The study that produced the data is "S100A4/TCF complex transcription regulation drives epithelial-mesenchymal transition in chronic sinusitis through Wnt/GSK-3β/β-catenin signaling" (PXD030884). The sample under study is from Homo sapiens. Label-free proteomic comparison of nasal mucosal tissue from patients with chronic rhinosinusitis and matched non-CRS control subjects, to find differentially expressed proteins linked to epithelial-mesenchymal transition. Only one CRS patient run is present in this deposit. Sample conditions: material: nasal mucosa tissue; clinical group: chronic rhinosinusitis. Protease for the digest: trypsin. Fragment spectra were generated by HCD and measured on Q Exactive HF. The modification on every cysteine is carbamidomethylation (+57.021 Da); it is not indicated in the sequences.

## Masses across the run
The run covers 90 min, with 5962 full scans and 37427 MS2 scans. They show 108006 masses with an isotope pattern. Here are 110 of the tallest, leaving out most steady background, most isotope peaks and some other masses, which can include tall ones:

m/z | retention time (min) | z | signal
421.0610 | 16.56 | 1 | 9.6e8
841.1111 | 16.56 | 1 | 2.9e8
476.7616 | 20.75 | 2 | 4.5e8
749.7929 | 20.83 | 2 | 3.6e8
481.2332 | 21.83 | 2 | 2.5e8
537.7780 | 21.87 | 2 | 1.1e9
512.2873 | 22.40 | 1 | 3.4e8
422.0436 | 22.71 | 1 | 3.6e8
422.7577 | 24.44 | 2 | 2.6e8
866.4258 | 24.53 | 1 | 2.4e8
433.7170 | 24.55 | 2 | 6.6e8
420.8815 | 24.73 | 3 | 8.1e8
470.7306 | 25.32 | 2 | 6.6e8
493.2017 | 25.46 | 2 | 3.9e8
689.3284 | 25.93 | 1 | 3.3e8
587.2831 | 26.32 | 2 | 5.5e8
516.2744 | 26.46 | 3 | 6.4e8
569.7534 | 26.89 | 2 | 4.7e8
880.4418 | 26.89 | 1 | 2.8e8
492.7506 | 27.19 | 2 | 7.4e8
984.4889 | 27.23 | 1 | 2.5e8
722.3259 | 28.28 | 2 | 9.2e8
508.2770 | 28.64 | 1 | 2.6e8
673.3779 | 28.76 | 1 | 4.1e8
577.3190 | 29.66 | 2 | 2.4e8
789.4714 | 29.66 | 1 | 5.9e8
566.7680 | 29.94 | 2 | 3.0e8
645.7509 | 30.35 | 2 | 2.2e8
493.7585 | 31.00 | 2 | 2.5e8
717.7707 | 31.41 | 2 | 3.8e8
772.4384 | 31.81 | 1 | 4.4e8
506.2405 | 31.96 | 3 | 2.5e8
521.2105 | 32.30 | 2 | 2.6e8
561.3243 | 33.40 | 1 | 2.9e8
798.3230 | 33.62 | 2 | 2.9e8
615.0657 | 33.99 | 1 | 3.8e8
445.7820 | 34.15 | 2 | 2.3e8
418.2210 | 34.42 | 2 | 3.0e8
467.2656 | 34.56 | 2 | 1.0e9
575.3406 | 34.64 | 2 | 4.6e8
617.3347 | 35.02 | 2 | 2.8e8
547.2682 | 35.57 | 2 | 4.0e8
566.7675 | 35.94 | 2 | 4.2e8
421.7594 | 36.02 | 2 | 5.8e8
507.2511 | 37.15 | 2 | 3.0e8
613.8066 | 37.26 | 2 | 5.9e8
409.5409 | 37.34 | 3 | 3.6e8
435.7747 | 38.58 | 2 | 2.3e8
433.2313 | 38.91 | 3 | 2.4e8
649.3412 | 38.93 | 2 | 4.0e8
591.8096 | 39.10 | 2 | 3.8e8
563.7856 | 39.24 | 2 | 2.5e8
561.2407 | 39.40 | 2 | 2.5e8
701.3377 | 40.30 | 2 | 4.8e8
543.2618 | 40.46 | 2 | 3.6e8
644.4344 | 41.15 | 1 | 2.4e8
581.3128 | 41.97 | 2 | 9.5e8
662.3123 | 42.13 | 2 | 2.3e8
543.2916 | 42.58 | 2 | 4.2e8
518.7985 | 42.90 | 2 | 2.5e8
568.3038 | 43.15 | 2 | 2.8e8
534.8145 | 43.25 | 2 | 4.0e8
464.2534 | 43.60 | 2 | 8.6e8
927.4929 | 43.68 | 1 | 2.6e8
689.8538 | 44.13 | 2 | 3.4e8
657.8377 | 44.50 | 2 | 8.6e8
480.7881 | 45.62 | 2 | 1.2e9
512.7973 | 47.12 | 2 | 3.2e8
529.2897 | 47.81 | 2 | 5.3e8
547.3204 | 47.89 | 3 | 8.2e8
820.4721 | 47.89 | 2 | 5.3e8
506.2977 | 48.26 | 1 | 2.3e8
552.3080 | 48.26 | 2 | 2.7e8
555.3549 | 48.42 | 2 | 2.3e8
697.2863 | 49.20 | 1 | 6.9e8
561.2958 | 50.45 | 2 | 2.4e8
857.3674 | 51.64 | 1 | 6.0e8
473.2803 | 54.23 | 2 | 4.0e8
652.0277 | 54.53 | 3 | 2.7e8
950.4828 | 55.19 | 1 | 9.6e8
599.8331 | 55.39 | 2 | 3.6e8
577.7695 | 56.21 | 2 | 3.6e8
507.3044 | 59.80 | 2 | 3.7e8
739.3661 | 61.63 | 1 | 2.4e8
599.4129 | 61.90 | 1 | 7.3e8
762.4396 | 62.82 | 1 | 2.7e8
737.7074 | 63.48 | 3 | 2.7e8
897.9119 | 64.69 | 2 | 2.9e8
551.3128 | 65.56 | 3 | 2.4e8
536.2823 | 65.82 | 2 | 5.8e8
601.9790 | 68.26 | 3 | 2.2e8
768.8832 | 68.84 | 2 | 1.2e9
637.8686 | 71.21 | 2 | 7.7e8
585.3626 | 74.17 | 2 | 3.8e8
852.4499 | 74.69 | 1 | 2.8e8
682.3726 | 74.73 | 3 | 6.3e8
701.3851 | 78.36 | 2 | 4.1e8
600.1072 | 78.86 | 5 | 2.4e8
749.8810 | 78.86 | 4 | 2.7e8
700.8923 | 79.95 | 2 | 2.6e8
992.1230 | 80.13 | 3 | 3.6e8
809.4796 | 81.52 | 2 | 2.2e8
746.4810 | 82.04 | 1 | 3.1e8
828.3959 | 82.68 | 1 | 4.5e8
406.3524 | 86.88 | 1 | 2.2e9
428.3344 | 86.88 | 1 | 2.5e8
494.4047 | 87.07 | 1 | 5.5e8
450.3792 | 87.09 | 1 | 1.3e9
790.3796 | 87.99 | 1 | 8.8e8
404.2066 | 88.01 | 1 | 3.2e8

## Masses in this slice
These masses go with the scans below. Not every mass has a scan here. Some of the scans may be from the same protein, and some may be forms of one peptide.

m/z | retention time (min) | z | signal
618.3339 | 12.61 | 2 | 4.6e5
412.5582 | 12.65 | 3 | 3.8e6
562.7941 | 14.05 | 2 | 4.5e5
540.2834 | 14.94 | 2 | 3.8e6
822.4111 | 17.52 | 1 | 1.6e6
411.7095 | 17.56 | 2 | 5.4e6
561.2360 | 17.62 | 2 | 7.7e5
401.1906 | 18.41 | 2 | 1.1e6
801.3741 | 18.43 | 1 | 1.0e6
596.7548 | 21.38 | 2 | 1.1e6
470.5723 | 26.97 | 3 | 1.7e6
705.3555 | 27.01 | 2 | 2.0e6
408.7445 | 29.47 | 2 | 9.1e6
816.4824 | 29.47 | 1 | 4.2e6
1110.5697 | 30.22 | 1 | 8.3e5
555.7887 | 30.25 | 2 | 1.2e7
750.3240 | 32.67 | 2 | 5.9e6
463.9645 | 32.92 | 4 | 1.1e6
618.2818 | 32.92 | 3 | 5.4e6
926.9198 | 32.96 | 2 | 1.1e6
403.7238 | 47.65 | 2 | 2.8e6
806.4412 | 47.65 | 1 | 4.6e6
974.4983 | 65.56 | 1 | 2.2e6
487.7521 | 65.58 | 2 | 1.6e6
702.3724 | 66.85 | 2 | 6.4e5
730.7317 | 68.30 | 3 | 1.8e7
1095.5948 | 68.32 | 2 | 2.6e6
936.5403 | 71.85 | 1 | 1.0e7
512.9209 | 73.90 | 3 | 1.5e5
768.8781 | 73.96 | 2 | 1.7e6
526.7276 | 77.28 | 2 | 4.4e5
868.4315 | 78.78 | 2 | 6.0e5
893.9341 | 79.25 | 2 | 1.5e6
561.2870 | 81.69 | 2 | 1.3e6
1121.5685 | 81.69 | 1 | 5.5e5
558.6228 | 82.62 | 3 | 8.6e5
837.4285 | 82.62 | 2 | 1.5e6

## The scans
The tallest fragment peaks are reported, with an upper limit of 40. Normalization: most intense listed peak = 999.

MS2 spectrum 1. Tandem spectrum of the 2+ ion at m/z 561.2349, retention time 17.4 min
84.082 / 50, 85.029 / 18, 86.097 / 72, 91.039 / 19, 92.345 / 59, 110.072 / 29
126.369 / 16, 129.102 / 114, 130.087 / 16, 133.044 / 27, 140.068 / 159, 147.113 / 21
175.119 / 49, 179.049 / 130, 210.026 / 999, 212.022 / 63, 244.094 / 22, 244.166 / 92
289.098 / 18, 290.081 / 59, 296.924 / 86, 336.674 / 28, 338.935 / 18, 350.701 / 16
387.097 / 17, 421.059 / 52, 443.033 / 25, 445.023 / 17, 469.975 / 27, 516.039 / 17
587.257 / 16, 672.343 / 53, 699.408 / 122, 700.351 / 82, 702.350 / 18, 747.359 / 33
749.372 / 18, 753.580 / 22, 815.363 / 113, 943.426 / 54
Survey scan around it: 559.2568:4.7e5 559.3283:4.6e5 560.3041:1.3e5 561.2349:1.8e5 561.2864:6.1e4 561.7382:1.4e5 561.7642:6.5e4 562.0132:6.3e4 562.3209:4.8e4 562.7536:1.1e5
Fragment assignments:
179.05 → y1
815.36 → b8
700.35 → b7
86.10 → immonium L/I
290.08 → y2-NH3
943.43 → b9
672.34 → a7
133.04 → immonium C(cam)
289.10 → y2-H2O
587.26 → b6
Peptide: GNRGDSIDQC - 0.80

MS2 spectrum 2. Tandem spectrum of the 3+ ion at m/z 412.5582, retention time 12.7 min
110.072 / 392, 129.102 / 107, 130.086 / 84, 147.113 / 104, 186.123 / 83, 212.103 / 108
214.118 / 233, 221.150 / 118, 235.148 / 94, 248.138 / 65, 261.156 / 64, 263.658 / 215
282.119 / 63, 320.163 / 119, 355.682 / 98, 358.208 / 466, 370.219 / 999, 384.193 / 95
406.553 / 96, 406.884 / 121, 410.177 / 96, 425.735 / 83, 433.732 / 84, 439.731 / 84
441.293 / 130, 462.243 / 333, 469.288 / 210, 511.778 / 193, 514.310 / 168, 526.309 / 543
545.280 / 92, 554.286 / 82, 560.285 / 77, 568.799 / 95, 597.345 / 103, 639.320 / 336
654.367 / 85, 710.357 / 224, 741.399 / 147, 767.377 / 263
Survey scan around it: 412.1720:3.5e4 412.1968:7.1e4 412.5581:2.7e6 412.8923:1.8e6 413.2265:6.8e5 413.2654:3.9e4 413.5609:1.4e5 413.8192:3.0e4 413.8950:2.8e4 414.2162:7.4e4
Fragment assignments:
370.22 → b3
526.31 → b5
358.21 → y3
110.07 → immonium H
639.32 → y6
767.38 → y8
214.12 → internal VN
710.36 → y7
263.66 → b5^2
469.29 → b4
741.40 → b8
441.29 → a4
406.88 → prec-NH3^3
320.16 → y6^2
212.10 → internal PN
129.10 → y1-H2O
147.11 → y1
597.35 → b6
355.68 → y7^2
406.55 → prec-H2O^3
384.19 → y8^2
235.15 → b4^2
545.28 → b11^2
654.37 → b7
130.09 → y1-NH3
439.73 → b9^2
186.12 → internal VN-CO
248.14 → y4^2
261.16 → y2
282.12 → internal GSH
Peptide: RVNVGAGSHPNK - 0.99

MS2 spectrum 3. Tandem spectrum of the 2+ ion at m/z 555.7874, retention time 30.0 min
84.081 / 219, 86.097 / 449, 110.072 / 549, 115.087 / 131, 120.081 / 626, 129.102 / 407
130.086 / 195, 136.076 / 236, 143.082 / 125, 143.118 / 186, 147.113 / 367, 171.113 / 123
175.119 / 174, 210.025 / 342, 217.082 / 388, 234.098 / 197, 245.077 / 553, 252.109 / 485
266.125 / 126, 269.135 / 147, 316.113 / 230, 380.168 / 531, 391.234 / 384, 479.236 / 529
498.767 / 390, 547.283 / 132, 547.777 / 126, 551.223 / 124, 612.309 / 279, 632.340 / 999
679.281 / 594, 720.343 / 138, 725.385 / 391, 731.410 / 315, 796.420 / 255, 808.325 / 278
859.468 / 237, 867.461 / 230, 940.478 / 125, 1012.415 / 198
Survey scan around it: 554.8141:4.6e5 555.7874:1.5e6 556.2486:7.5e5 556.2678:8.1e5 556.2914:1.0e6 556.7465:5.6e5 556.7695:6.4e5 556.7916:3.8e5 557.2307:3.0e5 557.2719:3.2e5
Fragment assignments:
632.34 → y6
120.08 → immonium F
110.07 → immonium H
380.17 → b4
479.24 → b5
252.11 → b3
129.10 → y1-H2O
498.77 → y9^2
391.23 → y3
147.11 → y1
731.41 → y7
859.47 → y8
84.08 → immonium K-NH3
234.10 → b3-H2O
130.09 → y1-NH3
720.34 → b8
266.13 → internal HQ
Peptide: GGHQVPGSPFK - 0.99

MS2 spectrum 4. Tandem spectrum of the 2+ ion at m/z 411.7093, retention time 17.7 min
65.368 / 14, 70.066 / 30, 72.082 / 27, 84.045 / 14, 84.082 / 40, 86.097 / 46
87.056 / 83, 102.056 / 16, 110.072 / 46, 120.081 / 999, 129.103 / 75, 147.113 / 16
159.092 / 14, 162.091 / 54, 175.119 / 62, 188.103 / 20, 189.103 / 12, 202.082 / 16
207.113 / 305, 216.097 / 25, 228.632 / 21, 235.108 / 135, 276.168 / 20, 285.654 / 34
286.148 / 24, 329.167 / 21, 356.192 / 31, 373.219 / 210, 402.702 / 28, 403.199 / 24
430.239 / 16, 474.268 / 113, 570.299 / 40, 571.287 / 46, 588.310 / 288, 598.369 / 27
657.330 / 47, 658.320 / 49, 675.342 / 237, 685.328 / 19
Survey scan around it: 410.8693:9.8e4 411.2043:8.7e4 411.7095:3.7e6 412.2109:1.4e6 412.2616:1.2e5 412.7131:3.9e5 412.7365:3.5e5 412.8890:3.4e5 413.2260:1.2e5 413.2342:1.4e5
Fragment assignments:
120.08 → immonium F
207.11 → a2
588.31 → y5
675.34 → y6
373.22 → y3
235.11 → b2
474.27 → y4
87.06 → immonium N
175.12 → y1
658.32 → y6-NH3
657.33 → y6-H2O
571.29 → y5-NH3
570.30 → y5-H2O
285.65 → y5-H2O^2
356.19 → y3-NH3
70.07 → immonium P
402.70 → prec-H2O^2
216.10 → internal NT
403.20 → prec-NH3^2
286.15 → y5-NH3^2
329.17 → y6-H2O^2
228.63 → y4-H2O^2
276.17 → y2
188.10 → internal NT-CO
202.08 → internal SN
Peptide: FSNTPTR - 0.99

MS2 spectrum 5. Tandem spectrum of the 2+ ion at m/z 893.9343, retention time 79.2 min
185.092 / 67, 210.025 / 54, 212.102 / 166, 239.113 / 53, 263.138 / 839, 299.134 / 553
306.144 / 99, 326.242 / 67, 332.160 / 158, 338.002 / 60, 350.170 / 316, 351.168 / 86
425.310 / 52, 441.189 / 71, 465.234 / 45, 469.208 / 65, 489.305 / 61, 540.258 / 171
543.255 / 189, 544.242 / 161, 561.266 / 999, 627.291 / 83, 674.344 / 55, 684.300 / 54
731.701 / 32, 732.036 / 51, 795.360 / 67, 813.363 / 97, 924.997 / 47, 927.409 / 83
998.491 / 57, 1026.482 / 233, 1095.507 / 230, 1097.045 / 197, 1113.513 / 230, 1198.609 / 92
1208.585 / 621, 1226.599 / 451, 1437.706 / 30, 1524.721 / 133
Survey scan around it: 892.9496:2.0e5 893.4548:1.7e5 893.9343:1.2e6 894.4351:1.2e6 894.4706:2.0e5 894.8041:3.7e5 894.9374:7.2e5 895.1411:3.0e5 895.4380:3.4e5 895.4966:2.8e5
Fragment assignments:
561.27 → y5
263.14 → y2
1208.59 → b12-H2O
299.13 → internal PNS
1226.60 → b12
350.17 → y3
1026.48 → b10
1095.51 → b11-H2O
1113.51 → b11
543.26 → y5-H2O
540.26 → b5
212.10 → internal PN
544.24 → y5-NH3
332.16 → y3-H2O
1524.72 → b15
813.36 → b7
627.29 → b6
927.41 → b9
441.19 → b4
795.36 → b7-H2O
185.09 → internal SP
998.49 → a10
674.34 → y6
239.11 → b2
1437.71 → b14
Peptide: HTAMVSWGGVSIPNSPF - 0.99

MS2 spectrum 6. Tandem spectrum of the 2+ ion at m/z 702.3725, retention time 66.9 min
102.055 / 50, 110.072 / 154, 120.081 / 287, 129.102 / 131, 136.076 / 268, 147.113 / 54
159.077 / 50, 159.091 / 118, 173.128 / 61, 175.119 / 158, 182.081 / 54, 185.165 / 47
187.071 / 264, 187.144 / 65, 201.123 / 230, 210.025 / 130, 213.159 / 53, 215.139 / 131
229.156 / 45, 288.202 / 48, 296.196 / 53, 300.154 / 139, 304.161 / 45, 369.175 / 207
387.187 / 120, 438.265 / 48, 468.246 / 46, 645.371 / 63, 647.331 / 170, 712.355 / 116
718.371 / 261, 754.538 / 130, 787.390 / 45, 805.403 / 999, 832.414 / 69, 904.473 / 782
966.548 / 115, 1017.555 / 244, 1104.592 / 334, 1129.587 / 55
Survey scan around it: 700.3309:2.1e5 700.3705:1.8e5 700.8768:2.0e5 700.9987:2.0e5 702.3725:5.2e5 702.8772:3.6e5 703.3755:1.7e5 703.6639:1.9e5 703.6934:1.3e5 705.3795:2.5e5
Fragment assignments:
805.40 → y7
904.47 → y8
1104.59 → y10
187.07 → b2
718.37 → y6
1017.56 → y9
201.12 → internal LS
369.18 → b4-H2O
647.33 → y5
175.12 → y1
300.15 → b3
215.14 → internal TL
387.19 → b4
187.14 → internal TL-CO
173.13 → internal LS-CO
213.16 → internal LV
102.06 → immonium E
159.08 → a2
185.17 → internal LV-CO
787.39 → y7-H2O
304.16 → y2
Peptide: GELSLVSATLEER - 0.99

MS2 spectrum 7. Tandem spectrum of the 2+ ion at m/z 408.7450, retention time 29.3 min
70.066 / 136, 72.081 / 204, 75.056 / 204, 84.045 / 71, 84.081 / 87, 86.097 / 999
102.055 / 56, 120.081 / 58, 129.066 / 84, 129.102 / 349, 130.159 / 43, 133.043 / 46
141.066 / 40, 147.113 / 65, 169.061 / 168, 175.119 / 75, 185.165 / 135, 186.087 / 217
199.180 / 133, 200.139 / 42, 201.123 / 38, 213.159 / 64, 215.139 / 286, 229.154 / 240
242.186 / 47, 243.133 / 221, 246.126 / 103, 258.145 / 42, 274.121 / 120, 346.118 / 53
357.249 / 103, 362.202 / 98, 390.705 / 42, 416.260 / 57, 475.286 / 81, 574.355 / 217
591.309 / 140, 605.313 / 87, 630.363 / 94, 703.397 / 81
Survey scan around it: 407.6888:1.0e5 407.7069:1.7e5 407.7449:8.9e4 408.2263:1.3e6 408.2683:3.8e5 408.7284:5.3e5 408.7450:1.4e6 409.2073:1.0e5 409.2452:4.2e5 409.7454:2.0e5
Fragment assignments:
86.10 → immonium L/I
129.10 → y1-H2O
215.14 → a2
243.13 → b2
574.36 → y5
72.08 → immonium V
185.17 → internal VL-CO
362.20 → y3
84.08 → immonium K-NH3
475.29 → y4
703.40 → y6
84.05 → immonium E-H2O
147.11 → y1
213.16 → internal VL
102.06 → immonium E
258.15 → y2-NH3
201.12 → internal LS
Peptide: LEVLSQK - 0.99

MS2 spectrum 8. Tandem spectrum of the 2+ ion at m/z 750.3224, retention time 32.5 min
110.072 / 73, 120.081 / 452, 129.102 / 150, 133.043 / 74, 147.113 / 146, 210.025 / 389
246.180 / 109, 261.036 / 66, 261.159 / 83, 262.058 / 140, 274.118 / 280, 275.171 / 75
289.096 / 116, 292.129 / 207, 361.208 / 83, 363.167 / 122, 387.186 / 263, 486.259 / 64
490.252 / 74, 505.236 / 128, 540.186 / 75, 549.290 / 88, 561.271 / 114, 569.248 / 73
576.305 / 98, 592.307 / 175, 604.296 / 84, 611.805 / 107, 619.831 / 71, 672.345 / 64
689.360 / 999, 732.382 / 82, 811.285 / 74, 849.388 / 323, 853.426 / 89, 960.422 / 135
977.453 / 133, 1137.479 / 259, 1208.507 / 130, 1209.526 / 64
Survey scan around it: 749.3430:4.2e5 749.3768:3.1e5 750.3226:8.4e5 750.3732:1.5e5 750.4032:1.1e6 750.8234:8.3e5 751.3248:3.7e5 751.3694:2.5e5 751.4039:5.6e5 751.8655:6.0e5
Fragment assignments:
689.36 → y6
120.08 → immonium F
849.39 → y7
274.12 → b3-H2O
1137.48 → y9
292.13 → b3
592.31 → y5
129.10 → y1-H2O
147.11 → y1
960.42 → y8-NH3
977.45 → y8
1208.51 → y10
363.17 → b4
289.10 → internal CQ
275.17 → y2
133.04 → immonium C(cam)
811.29 → b7
569.25 → y9^2
Peptide: GSFACQCPPGYQK - 0.99

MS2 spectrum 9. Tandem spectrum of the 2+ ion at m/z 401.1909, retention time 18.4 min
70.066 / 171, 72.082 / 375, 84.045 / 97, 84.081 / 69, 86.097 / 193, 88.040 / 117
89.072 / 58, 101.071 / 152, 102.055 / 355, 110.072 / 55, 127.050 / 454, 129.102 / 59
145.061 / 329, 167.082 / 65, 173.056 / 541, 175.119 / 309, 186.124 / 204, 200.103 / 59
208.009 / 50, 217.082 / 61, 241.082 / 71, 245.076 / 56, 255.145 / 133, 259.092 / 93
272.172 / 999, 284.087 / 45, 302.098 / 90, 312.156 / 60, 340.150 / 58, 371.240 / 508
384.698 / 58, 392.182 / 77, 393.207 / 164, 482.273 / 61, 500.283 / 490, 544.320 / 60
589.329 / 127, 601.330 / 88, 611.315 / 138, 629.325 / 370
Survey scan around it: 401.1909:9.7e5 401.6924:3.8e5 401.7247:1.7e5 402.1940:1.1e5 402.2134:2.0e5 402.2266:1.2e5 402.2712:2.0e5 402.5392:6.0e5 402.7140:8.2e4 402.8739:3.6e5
Fragment assignments:
272.17 → y2
173.06 → b2
371.24 → y3
500.28 → y4
72.08 → immonium V
629.33 → y5
102.06 → immonium E
145.06 → a2
175.12 → y1
70.07 → immonium P
611.32 → y5-H2O
255.15 → y2-NH3
88.04 → immonium D
84.05 → immonium E-H2O
259.09 → internal EE
302.10 → b3
392.18 → prec-H2O^2
241.08 → internal EE-H2O
217.08 → internal DE-CO
482.27 → y4-H2O
245.08 → internal DE
284.09 → b3-H2O
Peptide: GDEEVPR - 0.99

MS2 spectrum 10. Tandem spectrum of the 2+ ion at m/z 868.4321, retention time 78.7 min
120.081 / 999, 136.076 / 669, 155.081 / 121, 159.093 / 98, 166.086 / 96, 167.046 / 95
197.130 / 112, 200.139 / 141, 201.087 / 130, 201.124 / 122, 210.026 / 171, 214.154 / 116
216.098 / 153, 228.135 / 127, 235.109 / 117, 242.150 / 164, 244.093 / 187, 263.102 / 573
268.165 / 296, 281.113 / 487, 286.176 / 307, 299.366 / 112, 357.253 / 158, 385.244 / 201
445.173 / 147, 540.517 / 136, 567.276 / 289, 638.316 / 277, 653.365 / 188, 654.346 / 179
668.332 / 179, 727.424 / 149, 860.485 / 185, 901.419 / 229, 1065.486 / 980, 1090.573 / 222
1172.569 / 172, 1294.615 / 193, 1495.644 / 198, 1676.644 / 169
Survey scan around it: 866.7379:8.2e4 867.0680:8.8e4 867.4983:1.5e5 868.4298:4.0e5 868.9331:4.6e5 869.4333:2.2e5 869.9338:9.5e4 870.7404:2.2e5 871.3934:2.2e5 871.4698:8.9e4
Fragment assignments:
120.08 → immonium F
1065.49 → y10
263.10 → y2-H2O
281.11 → y2
286.18 → b3
268.17 → b3-H2O
567.28 → internal PSGPVE
385.24 → b4
653.37 → b7-H2O
654.35 → b7-NH3
216.10 → internal NT
201.09 → internal EA
155.08 → internal GP
197.13 → internal PV
166.09 → y1
Peptide: VSVVANTPSGPVEAFDF - 0.90

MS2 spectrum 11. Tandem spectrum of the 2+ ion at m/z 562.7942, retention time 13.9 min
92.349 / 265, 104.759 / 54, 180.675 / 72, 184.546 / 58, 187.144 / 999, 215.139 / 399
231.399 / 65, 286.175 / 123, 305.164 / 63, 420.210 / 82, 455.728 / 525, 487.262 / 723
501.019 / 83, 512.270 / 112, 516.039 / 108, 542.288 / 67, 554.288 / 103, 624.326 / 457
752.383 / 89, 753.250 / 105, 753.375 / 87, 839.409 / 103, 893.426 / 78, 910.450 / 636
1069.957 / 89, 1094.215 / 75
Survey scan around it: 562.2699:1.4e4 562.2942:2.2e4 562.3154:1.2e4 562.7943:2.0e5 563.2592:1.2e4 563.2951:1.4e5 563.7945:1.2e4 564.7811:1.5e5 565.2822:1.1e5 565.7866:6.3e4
Fragment assignments:
187.14 → a2
487.26 → y4
910.45 → y8
455.73 → y8^2
624.33 → y5
215.14 → b2
286.18 → b3
512.27 → y9^2
554.29 → prec-NH3^2
839.41 → y7
752.38 → y6
420.21 → y7^2
893.43 → y8-NH3
Peptide: TIASQHPNTR - 0.99

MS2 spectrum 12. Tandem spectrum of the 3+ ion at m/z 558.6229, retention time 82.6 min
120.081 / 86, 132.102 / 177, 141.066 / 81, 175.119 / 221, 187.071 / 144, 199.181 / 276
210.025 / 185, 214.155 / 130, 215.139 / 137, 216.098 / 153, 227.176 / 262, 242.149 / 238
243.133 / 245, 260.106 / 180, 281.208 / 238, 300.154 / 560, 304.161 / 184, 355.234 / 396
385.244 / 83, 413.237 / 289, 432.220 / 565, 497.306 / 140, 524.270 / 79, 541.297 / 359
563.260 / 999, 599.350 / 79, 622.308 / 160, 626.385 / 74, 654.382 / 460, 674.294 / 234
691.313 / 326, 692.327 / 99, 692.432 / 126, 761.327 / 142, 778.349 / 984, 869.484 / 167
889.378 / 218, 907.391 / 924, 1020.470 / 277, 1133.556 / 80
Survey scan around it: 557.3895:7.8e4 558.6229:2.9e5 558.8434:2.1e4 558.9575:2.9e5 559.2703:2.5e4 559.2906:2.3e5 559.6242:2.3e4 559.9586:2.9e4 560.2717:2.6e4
Fragment assignments:
563.26 → y4
778.35 → y6
907.39 → y7
432.22 → y3
300.15 → b3
654.38 → b6
355.23 → internal LLQ
541.30 → b5
691.31 → y5
413.24 → b4
1020.47 → y8
199.18 → internal LL-CO
227.18 → internal LL
243.13 → internal LE
242.15 → internal LQ
674.29 → y5-NH3
175.12 → y1
889.38 → y7-H2O
304.16 → y2
260.11 → internal QM
622.31 → y10-H2O^2
216.10 → internal SQ
187.07 → b2
761.33 → y6-NH3
215.14 → internal LE-CO
214.16 → internal LQ-CO
385.24 → a4
1133.56 → y9
524.27 → b5-NH3
626.39 → a6
Peptide: ADLLQLLESQMQER - 0.99

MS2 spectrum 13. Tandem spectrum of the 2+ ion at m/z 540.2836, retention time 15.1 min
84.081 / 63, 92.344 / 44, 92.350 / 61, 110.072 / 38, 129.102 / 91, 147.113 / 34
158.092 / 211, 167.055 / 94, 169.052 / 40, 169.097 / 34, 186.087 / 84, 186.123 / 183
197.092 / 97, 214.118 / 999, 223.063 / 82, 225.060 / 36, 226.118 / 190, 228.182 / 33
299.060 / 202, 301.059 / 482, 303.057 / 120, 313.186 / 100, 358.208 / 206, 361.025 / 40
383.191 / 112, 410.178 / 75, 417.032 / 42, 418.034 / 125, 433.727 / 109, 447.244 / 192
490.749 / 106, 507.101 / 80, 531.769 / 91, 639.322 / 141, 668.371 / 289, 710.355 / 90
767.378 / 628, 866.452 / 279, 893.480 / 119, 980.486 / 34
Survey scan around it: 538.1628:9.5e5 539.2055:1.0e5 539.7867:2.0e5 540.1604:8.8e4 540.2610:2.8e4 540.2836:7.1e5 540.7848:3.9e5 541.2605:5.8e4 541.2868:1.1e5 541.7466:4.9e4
Relative to scan 2, the neutral mass is about 156.10 Da lighter. The peaks in common include that scan's y1, y3, y6, y7 and y8. Moved by the same mass: scan 2's b3 to 214.12 (b2 here), b4 to 313.19 (b3 here).
Fragment assignments:
214.12 → b2
767.38 → y8
866.45 → y9
358.21 → y3
186.12 → a2
639.32 → y6
433.73 → y9^2
490.75 → y10^2
313.19 → b3
197.09 → b2-NH3
531.77 → prec-NH3^2
129.10 → y1-H2O
710.36 → y7
186.09 → internal GAG
84.08 → immonium K-NH3
110.07 → immonium H
980.49 → y10
147.11 → y1
Peptide: VNVGAGSHPNK - 0.99

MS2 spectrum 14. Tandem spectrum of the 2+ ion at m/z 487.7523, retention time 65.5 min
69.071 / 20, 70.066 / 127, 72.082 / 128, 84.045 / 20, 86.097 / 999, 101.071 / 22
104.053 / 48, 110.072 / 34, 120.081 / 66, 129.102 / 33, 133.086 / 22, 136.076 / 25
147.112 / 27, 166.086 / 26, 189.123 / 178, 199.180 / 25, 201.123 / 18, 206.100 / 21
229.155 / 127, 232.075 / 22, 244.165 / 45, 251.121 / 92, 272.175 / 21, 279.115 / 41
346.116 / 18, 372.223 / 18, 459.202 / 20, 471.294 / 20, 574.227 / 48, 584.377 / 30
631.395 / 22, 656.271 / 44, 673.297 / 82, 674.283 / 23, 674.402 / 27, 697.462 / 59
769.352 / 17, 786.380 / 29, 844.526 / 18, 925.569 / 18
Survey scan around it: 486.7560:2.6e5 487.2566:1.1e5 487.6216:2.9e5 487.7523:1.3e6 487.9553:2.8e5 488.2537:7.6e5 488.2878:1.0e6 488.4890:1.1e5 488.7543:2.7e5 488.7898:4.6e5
Fragment assignments:
86.10 → immonium L/I
189.12 → y2
72.08 → immonium V
673.30 → b6
574.23 → b5
656.27 → b6-NH3
786.38 → b7
232.08 → b2
459.20 → b4
346.12 → b3
769.35 → b7-NH3
Peptide: ACNLDVILG - 0.99

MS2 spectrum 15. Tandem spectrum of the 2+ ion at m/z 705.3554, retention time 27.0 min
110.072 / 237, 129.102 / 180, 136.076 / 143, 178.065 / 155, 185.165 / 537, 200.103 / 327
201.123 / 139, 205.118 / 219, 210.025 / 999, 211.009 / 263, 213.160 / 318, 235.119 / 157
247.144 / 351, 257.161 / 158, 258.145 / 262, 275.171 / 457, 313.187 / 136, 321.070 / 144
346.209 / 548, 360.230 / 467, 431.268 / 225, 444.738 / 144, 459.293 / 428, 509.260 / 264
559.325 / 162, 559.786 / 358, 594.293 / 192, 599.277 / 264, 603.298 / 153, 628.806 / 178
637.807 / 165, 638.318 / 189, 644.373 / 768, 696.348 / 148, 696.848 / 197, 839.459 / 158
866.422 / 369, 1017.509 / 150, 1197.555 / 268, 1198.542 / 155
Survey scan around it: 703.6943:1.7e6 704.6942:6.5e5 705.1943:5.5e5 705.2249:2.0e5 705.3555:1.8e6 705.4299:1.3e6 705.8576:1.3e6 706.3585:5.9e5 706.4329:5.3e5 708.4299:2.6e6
Fragment assignments:
185.17 → a2
559.79 → b10^2
213.16 → b2
1197.56 → y11
599.28 → y11^2
509.26 → b9^2
110.07 → immonium H
205.12 → y2
696.85 → prec-NH3^2
594.29 → b11-H2O^2
638.32 → b6
637.81 → b12-H2O^2
603.30 → b11^2
1017.51 → b9
696.35 → prec-H2O^2
444.74 → b8^2
Peptide: LVSNHSLHETSSV - 0.99

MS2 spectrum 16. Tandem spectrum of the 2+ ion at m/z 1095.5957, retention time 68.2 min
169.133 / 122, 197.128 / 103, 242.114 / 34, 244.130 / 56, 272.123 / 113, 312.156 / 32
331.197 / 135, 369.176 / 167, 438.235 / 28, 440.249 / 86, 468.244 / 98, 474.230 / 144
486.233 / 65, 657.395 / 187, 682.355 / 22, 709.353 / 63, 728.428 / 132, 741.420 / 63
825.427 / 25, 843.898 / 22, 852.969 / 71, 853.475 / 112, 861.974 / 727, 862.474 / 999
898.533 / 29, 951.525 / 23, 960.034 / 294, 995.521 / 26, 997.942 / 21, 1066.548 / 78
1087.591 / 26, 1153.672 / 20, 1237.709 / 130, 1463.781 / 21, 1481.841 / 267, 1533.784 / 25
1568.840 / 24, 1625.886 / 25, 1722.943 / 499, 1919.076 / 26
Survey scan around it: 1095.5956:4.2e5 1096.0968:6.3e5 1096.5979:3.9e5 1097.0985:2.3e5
Fragment assignments:
862.47 → y17^2+i
861.97 → y17^2
1722.94 → y17
960.03 → y19^2
1481.84 → y14
657.40 → y6
369.18 → b4
331.20 → y3
728.43 → y7
1237.71 → y12
169.13 → internal VP-CO
272.12 → b3
853.48 → y17-H2O^2+i
197.13 → internal VP
468.24 → b5
440.25 → a5
852.97 → y17-H2O^2
486.23 → internal PGSPF
709.35 → b8
741.42 → y14^2
244.13 → a3
242.11 → internal PGS
898.53 → y9
438.24 → internal PVPGS
1533.78 → b16
1625.89 → y16
951.53 → y19-NH3^2
Peptide: DGVPVPGSPFPLEAVAPTKPSK - 0.99

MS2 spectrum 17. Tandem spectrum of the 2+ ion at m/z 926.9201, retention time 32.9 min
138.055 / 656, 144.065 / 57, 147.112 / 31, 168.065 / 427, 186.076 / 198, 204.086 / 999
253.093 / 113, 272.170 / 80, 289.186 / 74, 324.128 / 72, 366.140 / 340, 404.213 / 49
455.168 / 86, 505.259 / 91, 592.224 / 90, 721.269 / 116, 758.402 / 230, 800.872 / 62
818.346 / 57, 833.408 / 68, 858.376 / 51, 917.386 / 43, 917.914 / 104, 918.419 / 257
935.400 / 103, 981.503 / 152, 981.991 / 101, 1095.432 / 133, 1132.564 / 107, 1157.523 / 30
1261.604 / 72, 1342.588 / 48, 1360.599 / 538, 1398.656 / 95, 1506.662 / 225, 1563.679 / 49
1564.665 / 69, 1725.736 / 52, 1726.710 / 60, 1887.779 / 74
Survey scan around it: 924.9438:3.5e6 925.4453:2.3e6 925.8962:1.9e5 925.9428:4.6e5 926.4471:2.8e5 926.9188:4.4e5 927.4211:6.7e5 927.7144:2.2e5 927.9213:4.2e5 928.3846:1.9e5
Fragment assignments:
758.40 → y8
1095.43 → b9
721.27 → b6
253.09 → b2
1132.56 → y11
917.91 → prec-H2O^2
935.40 → b8
1398.66 → y13
505.26 → y5
592.22 → b5
455.17 → b4
289.19 → y3
1261.60 → y12
324.13 → b3
800.87 → y15^2
818.35 → b15^2
858.38 → y16^2
404.21 → y4
917.39 → b8-H2O
147.11 → y1
Peptide: HDAMHETLCPGVTDAAK - 0.99

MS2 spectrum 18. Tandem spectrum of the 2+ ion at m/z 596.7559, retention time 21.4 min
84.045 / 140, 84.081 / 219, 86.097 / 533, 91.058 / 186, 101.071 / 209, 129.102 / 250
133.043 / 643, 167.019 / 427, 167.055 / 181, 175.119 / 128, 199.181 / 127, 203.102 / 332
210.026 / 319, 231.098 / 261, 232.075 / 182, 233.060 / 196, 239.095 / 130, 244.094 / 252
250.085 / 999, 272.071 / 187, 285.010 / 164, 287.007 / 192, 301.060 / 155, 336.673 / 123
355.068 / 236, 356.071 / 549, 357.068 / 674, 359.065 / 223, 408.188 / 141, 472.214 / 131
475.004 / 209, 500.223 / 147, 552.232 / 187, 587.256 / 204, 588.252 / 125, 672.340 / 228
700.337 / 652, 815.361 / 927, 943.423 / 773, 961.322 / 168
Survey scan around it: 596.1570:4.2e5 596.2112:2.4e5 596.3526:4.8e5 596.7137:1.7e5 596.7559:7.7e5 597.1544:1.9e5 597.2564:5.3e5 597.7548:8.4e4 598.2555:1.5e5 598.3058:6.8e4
Fragment assignments:
250.09 → y2
815.36 → b8
943.42 → b9
700.34 → b7
133.04 → immonium C(cam)
86.10 → immonium L/I
672.34 → a7
101.07 → immonium Q
587.26 → b6
552.23 → b10^2
232.08 → y2-H2O
500.22 → b5
408.19 → b8^2
84.05 → immonium Q-NH3
472.21 → b9^2
Peptide: GNRGDSIDQCA - 0.99

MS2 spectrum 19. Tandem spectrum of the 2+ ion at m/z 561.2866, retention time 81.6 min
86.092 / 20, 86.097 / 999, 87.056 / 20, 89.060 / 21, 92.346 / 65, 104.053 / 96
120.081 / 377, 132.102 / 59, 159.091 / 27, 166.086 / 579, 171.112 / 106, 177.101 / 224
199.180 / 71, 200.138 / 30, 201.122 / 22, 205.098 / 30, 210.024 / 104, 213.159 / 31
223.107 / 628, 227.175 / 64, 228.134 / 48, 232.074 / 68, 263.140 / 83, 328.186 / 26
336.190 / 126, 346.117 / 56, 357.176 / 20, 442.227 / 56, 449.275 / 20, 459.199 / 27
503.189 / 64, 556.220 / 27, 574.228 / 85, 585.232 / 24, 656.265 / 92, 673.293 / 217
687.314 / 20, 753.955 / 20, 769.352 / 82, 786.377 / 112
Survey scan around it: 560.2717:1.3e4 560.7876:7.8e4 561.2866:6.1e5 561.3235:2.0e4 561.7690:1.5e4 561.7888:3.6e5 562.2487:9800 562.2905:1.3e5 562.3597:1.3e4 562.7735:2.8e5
Relative to scan 14, this peptide measures about 147.07 Da heavier. The peaks in common include scan 14's b2, b3, b4, b5, b6 and b7. Moved by the same mass: scan 14's y2 to 336.19 (y3 here).
Fragment assignments:
86.10 → immonium L/I
223.11 → y2
166.09 → y1
120.08 → immonium F
673.29 → b6
336.19 → y3
786.38 → b7
171.11 → internal LG
656.27 → b6-NH3
574.23 → b5
769.35 → b7-NH3
199.18 → internal IL-CO
232.07 → b2
227.18 → internal IL
503.19 → internal CNLD
442.23 → internal NLDV
346.12 → b3
228.13 → internal NL
213.16 → internal VI
205.10 → y2-H2O
200.14 → internal NL-CO
459.20 → b4
556.22 → b5-H2O
328.19 → internal LDV
449.28 → y4
87.06 → immonium N
Peptide: ACNLDVILGF - 0.99

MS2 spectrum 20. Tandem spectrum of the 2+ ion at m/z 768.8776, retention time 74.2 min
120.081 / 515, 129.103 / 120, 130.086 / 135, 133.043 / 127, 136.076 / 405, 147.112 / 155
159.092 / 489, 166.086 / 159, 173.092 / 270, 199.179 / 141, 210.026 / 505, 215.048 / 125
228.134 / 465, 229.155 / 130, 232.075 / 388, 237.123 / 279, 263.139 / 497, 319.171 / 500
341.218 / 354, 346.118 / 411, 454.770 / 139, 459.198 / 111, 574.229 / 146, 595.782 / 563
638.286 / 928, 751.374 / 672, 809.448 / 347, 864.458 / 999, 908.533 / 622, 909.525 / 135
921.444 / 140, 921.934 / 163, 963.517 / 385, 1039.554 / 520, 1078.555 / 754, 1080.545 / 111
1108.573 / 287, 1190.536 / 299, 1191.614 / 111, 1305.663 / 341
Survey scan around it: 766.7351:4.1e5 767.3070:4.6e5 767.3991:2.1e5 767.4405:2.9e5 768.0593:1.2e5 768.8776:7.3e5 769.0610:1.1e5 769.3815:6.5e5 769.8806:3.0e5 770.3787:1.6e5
Against scan 19, this peptide measures about 415.18 Da heavier. The peaks in common include that scan's b2, b3, b4 and b5. Shifted by that mass: that scan's y2 to 638.29 (y6 here), y3 to 751.37 (y7 here), y4 to 864.46 (y8 here).
Fragment assignments:
864.46 → y8
638.29 → y6
1078.56 → y10
751.37 → y7
120.08 → immonium F
319.17 → y3
228.13 → internal NL
346.12 → b3
232.08 → b2
963.52 → y9
1305.66 → y12
574.23 → b5
133.04 → immonium C(cam)
1191.61 → y11
459.20 → b4
Peptide: ACNLDVILGFDGSR - 0.99

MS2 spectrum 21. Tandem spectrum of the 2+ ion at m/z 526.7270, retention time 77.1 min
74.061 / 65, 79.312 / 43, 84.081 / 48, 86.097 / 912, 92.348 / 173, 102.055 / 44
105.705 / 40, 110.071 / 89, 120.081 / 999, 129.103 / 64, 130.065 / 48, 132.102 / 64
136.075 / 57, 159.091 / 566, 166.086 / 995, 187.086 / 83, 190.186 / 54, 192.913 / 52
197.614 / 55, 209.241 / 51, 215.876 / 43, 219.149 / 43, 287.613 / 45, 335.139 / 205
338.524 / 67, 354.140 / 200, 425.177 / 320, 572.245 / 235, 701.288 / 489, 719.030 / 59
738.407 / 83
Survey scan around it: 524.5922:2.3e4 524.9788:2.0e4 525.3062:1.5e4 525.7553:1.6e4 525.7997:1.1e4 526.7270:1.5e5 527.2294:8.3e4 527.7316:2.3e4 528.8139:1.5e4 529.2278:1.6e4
Fragment assignments:
120.08 → immonium F
166.09 → y1
159.09 → immonium W
701.29 → b6
425.18 → b4
572.25 → b5
354.14 → b3
110.07 → immonium H
74.06 → immonium T
102.06 → immonium E
Peptide: DTHAFEWF - 0.99

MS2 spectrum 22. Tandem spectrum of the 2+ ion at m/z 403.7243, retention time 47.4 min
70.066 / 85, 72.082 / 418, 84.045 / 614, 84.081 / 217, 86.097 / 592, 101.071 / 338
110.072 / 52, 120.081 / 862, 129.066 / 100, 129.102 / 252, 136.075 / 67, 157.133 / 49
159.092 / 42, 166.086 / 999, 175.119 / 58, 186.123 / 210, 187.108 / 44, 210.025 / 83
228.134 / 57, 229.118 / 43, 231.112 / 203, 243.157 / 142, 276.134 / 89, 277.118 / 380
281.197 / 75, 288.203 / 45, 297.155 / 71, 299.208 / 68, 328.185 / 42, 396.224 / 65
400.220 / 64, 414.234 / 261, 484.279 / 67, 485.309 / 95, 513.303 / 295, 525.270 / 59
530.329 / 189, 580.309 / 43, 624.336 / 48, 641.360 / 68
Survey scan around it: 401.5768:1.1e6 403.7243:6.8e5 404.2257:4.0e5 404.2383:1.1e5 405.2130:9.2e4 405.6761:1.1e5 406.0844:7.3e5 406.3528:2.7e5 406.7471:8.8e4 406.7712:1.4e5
Fragment assignments:
166.09 → y1
120.08 → immonium F
84.05 → immonium Q-NH3
86.10 → immonium L/I
72.08 → immonium V
277.12 → y2-NH3
101.07 → immonium Q
513.30 → b5
414.23 → b4
84.08 → immonium K-NH3
186.12 → b2
485.31 → a5
276.13 → y2-H2O
281.20 → b3-H2O
299.21 → b3
641.36 → b6
396.22 → b4-H2O
228.13 → internal VQ
624.34 → b6-NH3
229.12 → internal LD
328.19 → internal LDV
Peptide: GKLDVQF - 0.98

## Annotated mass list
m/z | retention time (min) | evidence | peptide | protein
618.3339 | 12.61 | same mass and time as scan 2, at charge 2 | RVNVGAGSHPNK | FLNA
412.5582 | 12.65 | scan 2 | RVNVGAGSHPNK | FLNA
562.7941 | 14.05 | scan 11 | TIASQHPNTR | CYBB
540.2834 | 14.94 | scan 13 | VNVGAGSHPNK | FLNA
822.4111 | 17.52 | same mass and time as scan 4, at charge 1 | FSNTPTR | COL6A3
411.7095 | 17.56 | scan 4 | FSNTPTR | COL6A3
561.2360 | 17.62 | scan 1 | GNRGDSIDQC (uncertain) | COL6A3, if the peptide is right
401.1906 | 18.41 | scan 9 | GDEEVPR | FLNA
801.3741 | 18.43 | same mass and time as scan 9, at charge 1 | GDEEVPR | FLNA
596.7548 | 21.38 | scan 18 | GNRGDSIDQCA | COL6A3
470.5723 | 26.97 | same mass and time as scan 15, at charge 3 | LVSNHSLHETSSV | FLNA
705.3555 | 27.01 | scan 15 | LVSNHSLHETSSV | FLNA
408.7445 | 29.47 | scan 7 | LEVLSQK | FLNA (or a close relative)
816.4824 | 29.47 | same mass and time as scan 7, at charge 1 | LEVLSQK | FLNA (or a close relative)
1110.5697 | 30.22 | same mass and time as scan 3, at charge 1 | GGHQVPGSPFK | FLNA
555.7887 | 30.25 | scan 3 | GGHQVPGSPFK | FLNA
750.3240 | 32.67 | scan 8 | GSFACQCPPGYQK | EFEMP1
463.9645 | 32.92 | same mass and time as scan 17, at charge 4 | HDAMHETLCPGVTDAAK | COL6A3
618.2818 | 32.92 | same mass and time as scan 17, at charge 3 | HDAMHETLCPGVTDAAK | COL6A3
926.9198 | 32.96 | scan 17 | HDAMHETLCPGVTDAAK | COL6A3
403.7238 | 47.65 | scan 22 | GKLDVQF | FLNA
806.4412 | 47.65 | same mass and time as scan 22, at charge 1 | GKLDVQF | FLNA
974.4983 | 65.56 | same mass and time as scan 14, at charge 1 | ACNLDVILG | COL6A3
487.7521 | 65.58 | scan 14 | ACNLDVILG | COL6A3
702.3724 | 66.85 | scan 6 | GELSLVSATLEER | BLVRA
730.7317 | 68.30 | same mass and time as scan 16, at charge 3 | DGVPVPGSPFPLEAVAPTKPSK | FLNA
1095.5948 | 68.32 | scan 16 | DGVPVPGSPFPLEAVAPTKPSK | FLNA
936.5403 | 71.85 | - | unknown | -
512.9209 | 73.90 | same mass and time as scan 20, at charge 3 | ACNLDVILGFDGSR | COL6A3
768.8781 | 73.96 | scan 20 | ACNLDVILGFDGSR | COL6A3
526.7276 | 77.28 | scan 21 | DTHAFEWF | CYBB
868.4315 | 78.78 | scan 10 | VSVVANTPSGPVEAFDF | COL6A3
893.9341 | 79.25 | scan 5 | HTAMVSWGGVSIPNSPF | FLNA
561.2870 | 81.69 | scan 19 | ACNLDVILGF | COL6A3
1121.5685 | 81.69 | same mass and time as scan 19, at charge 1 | ACNLDVILGF | COL6A3
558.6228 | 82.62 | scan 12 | ADLLQLLESQMQER | CYBB
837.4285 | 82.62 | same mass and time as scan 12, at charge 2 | ADLLQLLESQMQER | CYBB

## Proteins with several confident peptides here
- Scans 2, 3, 5, 7, 9, 13, 15, 16 and 22: 9 peptides of Filamin-A (FLNA, P21333). These scans cover residues 81-87, 743-771, 905-911, 1048-1069, 1429-1439, 1526-1532 and 2521-2533 of its 2647 residues. 1 of the peptides could also come from a close relative.
- Scans 4, 10, 14, 17, 18, 19 and 20: 7 peptides of Collagen alpha-3(VI) chain (COL6A3, P12111). These scans cover residues 1817-1847, 1887-1903, 2368-2378 and 2515-2521 of its 3177 residues. Scan 1 may belong here too.
- Scans 11, 12 and 21: 3 peptides of NADPH oxidase 2 (CYBB, P04839). These scans cover residues 447-468 and 522-531 of its 570 residues.